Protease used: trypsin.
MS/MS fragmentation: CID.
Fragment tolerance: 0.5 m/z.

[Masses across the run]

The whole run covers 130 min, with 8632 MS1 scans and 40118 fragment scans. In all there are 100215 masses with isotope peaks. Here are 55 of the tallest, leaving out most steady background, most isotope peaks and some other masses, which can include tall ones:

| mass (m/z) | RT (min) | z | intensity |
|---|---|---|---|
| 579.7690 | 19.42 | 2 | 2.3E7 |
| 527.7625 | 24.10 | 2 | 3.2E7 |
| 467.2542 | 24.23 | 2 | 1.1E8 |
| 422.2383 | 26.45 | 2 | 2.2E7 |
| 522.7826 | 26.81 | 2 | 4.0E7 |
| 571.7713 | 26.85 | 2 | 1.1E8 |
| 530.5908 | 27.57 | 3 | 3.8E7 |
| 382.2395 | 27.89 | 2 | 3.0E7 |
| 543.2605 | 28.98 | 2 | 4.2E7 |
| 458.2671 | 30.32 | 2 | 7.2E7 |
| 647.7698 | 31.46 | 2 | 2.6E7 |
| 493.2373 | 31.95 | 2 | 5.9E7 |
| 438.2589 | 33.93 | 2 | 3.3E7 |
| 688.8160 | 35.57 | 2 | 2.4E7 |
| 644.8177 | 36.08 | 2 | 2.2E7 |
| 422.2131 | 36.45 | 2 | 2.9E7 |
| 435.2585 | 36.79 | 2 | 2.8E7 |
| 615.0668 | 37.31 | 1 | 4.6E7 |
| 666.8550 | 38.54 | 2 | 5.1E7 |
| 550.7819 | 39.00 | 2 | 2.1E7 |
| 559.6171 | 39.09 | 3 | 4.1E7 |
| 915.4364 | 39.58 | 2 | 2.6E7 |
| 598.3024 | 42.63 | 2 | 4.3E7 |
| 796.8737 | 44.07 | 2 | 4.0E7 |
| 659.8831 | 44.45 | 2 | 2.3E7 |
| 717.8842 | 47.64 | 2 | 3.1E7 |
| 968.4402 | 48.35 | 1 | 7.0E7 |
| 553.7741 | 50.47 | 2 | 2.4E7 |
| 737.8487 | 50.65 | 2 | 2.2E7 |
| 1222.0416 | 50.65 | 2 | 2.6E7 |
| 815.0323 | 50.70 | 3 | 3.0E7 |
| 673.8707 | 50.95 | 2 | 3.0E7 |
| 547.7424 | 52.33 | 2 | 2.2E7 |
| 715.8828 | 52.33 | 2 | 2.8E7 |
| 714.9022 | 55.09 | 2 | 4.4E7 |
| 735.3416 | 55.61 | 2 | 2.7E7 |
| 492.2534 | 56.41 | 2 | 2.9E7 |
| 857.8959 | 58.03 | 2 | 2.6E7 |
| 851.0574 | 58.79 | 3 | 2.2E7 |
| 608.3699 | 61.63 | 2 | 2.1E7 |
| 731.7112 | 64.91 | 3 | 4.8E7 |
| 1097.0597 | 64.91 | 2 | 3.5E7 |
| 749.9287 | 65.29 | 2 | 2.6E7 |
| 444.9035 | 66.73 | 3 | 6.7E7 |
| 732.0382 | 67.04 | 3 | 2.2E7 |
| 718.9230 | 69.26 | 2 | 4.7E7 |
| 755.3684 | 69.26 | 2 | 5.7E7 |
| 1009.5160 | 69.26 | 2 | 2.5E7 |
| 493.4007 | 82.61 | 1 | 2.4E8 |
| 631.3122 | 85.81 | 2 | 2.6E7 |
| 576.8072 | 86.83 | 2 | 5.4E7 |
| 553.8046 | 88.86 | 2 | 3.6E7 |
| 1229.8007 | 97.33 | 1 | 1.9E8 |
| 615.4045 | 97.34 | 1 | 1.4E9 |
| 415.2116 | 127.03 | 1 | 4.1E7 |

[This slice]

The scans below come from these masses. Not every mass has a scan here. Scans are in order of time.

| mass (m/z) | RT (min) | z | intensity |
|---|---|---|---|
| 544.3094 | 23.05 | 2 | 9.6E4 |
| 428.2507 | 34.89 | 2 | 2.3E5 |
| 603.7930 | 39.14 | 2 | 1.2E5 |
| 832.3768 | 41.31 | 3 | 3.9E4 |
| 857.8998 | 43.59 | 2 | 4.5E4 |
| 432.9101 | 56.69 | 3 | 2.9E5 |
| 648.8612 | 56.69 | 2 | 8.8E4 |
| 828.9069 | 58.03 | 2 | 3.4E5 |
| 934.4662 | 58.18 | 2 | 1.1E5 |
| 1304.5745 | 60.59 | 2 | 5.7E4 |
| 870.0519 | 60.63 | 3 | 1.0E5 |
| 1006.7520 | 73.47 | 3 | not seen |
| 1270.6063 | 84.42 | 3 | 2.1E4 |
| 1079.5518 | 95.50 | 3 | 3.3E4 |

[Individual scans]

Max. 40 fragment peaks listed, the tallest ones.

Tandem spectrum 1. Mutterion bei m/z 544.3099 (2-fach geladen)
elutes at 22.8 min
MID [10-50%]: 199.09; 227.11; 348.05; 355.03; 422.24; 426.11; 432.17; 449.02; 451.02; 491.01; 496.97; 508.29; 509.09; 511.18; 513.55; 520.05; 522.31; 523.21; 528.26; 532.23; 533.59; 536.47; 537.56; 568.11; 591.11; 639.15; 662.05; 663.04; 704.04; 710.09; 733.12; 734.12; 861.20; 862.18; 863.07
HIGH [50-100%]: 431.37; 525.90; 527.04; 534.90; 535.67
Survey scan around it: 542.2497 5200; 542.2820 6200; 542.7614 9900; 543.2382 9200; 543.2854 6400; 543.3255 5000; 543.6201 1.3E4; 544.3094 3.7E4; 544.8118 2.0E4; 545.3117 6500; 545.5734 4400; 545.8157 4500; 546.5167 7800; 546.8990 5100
Proposed sequence: LIQAAAATGGSK (prob. 99%)
Ions assigned: 199.09 a2+ | 227.11 b2+ | 348.05 y4+ | 355.03 b3+ | 426.11 b4+ | 431.37 y10++ | 449.02 y5+ | 496.97 b5+ | 520.05 y6+ | 534.90 precursor-H2O++ | 568.11 b6+ | 591.11 y7+ | 639.15 b7+ | 662.05 y8+ | 733.12 y9+ | 734.12 y9+ M+1 | 861.20 y10+

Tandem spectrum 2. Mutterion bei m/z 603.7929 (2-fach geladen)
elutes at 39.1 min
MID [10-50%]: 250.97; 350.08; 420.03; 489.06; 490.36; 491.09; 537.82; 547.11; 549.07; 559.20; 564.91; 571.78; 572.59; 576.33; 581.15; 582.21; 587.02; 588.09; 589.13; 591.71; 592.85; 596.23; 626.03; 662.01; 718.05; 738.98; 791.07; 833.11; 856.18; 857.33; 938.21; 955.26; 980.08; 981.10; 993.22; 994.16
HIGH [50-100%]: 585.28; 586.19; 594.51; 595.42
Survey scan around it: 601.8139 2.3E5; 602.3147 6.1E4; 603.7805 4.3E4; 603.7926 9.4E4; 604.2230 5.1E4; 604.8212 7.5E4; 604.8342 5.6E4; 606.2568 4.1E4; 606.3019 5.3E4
Proposed sequence: NVAMELESASR (prob. 99%)
Ions assigned: 420.03 y4+ | 547.11 y10++ | 549.07 y5+ | 594.51 precursor-H2O++ | 993.22 y9+ | 994.16 y9+ M+1

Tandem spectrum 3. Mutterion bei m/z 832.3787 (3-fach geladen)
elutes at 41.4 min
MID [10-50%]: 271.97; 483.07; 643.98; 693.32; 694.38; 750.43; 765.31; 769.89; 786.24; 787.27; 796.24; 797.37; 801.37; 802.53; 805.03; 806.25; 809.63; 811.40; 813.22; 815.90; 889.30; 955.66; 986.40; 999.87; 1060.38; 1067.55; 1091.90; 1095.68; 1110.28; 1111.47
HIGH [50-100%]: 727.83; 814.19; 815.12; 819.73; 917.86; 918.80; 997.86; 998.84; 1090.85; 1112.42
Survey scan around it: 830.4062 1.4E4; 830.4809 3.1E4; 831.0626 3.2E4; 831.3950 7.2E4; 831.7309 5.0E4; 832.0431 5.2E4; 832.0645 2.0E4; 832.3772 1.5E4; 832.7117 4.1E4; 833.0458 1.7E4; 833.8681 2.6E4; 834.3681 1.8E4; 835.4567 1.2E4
Proposed sequence: EAIWC(cam)GSTNSTTEEGKELNDPR via the M+1 peak (prob. 90%)
Ions assigned: 271.97 y2+ | 727.83 y19+++ | 765.31 y20+++ | 786.24 b7-H2O+ or y14-H2O++ | 889.30 y16++ | 917.86 y17++ | 997.86 y18++ or b18++ | 1090.85 y19++ | 1112.42 b20++

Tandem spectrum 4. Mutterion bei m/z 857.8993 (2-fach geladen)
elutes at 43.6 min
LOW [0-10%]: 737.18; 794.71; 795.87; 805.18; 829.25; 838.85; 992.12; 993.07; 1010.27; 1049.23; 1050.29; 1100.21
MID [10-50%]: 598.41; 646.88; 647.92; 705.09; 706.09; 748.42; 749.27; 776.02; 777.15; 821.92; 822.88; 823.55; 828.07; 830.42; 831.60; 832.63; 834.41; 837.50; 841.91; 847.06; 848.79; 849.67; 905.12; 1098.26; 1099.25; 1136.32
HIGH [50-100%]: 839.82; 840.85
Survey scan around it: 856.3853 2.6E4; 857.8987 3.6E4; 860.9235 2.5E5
Proposed sequence: AFFVNSGSEAN(deam)DTQVK (prob. 60%); alternatively AFFVNSGSEANDTQ(deam)VK (prob. 35%)
Ions assigned (best match): 705.09 y6+ or b7-H2O+ | 776.02 y7+ | 777.15 y7+ M+1 | 848.79 precursor-H2O++ | 905.12 y8+ | 992.12 y9+ or b10-H2O+ | 1010.27 b10+ | 1049.23 y10+ | 1136.32 y11+

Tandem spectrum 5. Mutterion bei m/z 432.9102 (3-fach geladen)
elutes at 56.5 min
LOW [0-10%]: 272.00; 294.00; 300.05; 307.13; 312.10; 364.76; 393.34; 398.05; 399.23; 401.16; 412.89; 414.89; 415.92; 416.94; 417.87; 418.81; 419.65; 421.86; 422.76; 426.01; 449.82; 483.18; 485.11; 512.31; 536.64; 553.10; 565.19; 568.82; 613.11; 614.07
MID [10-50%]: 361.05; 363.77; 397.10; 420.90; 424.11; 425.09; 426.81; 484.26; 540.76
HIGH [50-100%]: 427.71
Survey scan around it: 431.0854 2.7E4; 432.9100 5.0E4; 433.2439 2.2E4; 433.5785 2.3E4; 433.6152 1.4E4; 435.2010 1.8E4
Proposed sequence: ESLLGALTEHVK (prob. 99%)
Ions assigned: 361.05 y10+++ | 363.77 y6++ | 399.23 y7++ | 418.81 y8-H2O++ | 425.09 b4-H2O+ | 426.01 b4-H2O+ M+1 | 427.71 y8++ | 484.26 y9++ | 512.31 y4+ | 540.76 y10++

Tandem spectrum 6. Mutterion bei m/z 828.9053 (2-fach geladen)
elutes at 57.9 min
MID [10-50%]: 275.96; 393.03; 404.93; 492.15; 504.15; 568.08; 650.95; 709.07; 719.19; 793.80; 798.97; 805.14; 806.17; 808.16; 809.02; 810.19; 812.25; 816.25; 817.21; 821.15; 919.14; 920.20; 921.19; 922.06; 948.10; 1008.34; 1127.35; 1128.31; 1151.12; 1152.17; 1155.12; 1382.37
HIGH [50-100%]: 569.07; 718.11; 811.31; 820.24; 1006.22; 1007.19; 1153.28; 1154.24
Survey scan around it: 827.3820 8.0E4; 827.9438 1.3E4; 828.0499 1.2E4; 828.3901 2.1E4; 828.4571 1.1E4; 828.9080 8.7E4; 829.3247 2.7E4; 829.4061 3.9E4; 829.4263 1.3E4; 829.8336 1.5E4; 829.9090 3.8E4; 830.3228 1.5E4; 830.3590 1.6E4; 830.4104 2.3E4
Proposed sequence: FQEVFSNSPEVFAR (prob. 99%)
Ions assigned: 275.96 b2+ | 393.03 y3+ | 404.93 b3+ | 492.15 y4+ | 504.15 b4+ or y9++ | 568.08 y10-H2O++ | 650.95 b5+ | 718.11 y6+ | 719.19 y6+ M+1 | 805.14 y7+ | 919.14 y8+ | 1006.22 y9+ | 1007.19 y9+ M+1 | 1153.28 y10+ | 1154.24 y10+ M+1

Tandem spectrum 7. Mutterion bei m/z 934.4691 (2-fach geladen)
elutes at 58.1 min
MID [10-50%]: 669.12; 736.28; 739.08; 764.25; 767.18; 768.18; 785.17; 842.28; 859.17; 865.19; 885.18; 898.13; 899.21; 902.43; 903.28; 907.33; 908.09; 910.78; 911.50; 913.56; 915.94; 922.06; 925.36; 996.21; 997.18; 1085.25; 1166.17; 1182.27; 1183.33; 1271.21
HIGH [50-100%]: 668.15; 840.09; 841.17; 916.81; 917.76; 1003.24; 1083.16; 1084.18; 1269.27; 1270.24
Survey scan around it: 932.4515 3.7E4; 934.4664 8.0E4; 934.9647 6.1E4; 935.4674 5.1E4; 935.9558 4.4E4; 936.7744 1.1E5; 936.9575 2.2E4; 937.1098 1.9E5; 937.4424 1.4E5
Proposed sequence: VSGQNLSVSGVTAGFGEMK (prob. 99%)
Ions assigned: 668.15 y6+ | 739.08 y7+ | 767.18 b8-H2O+ | 785.17 b8+ | 840.09 y8+ | 925.36 precursor-H2O++ | 996.21 y10+ | 1083.16 y11+ | 1084.18 y11+ M+1 | 1182.27 y12+ | 1269.27 y13+ | 1270.24 y13+ M+1

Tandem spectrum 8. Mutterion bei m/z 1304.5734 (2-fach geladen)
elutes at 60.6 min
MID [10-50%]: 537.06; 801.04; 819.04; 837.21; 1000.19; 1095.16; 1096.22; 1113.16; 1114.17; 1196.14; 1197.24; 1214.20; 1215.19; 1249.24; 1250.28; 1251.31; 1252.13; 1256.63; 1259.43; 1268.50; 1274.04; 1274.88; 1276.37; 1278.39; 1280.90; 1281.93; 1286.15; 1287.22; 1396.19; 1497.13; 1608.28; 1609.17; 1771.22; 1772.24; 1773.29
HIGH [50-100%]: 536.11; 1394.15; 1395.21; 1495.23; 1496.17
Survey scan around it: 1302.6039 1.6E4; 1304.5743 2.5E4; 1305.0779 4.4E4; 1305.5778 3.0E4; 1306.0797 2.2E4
Proposed sequence: DYIDSGSVYITPDSGGEC(cam)GVPYEK (prob. 90%)
Ions assigned: 536.11 y4+ | 537.06 y4+ M+1 | 819.04 b8-H2O+ | 837.21 b8+ | 1000.19 b9+ | 1095.16 y10+ or b10-H2O+ | 1113.16 b10+ | 1114.17 b10+ M+1 | 1196.14 b11-H2O+ | 1197.24 b11-H2O+ M+1 | 1214.20 b11+ | 1215.19 b11+ M+1 | 1394.15 y13+ | 1395.21 y13+ M+1 | 1495.23 y14+ | 1496.17 y14+ M+1 | 1608.28 y15+

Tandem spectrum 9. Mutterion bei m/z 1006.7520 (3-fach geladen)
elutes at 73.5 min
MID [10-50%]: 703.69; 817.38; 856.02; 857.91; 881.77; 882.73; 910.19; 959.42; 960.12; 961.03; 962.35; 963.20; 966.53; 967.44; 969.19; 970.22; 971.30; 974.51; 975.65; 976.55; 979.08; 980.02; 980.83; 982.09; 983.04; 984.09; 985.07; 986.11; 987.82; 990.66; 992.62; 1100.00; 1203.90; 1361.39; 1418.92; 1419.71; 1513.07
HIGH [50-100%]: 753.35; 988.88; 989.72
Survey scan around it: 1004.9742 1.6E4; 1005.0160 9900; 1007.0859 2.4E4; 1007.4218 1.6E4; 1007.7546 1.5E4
Proposed sequence: EDLAALEKDYEEVGAEGVEGEDDDEEY (prob. 90%)
Ions assigned: 703.69 b12++ | 753.35 b13++ | 817.38 b15++ | 881.77 b16++ | 910.19 b17++ | 960.12 b18++ | 971.30 y8+ | 1100.00 y9+ | 1418.92 b26++ | 1513.07 y14+

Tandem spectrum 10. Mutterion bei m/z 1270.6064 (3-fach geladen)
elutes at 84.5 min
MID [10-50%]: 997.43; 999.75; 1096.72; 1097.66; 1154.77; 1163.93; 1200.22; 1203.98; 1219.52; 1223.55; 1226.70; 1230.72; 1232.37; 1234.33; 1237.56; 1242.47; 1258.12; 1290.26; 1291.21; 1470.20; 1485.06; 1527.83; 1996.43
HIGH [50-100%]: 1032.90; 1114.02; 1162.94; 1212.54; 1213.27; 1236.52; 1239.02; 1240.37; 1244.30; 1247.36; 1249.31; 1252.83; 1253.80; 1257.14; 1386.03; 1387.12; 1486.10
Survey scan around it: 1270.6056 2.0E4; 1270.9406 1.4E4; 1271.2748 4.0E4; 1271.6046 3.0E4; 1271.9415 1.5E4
Proposed sequence: WQAHGPLVSTVNPADNQPIAEVVEGSLEDYEEGMK (prob. 60%)
Ions assigned: 1114.02 b21++ | 1162.94 b22++ | 1212.54 b23++ or y22++ | 1470.20 b28++ | 1527.83 b29++

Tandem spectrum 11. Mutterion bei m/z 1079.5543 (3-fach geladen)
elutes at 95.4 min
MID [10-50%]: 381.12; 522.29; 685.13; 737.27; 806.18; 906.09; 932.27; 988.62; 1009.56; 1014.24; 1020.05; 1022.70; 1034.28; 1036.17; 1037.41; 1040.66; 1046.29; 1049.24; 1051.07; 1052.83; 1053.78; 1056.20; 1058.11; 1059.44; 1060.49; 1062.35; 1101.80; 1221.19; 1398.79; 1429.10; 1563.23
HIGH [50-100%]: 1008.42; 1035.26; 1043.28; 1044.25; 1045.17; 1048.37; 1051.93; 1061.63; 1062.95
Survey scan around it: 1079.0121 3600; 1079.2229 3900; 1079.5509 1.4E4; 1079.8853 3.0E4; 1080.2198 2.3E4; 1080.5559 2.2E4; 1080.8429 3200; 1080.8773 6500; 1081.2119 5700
Proposed sequence: FNYGQAGEALGLDLLSNPELVETDPVISFK (prob. 60%)
Ions assigned: 381.12 y3+ | 737.27 y13++ | 906.09 y8+ | 1008.42 y18++ | 1035.26 y9+ | 1036.17 y9+ M+1 | 1051.07 b10+ | 1051.93 b20++ | 1101.80 b21++ | 1221.19 b12+ | 1429.10 b27++

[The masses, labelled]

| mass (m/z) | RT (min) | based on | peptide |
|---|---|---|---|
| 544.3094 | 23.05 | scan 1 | LIQAAAATGGSK |
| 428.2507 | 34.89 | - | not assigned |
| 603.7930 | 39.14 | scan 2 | NVAMELESASR |
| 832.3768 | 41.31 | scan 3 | EAIWC(cam)GSTNSTTEEGKELNDPR via the M+1 peak |
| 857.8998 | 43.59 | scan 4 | AFFVNSGSEAN(deam)DTQVK (site uncertain) |
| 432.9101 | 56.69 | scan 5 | ESLLGALTEHVK |
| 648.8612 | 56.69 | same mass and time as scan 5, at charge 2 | ESLLGALTEHVK |
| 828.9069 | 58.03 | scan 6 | FQEVFSNSPEVFAR |
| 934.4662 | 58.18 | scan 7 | VSGQNLSVSGVTAGFGEMK |
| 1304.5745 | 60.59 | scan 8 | DYIDSGSVYITPDSGGEC(cam)GVPYEK |
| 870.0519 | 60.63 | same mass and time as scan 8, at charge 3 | DYIDSGSVYITPDSGGEC(cam)GVPYEK |
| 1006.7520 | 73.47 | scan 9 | EDLAALEKDYEEVGAEGVEGEDDDEEY |
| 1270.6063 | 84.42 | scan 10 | WQAHGPLVSTVNPADNQPIAEVVEGSLEDYEEGMK (uncertain) |
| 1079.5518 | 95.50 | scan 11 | FNYGQAGEALGLDLLSNPELVETDPVISFK (uncertain) |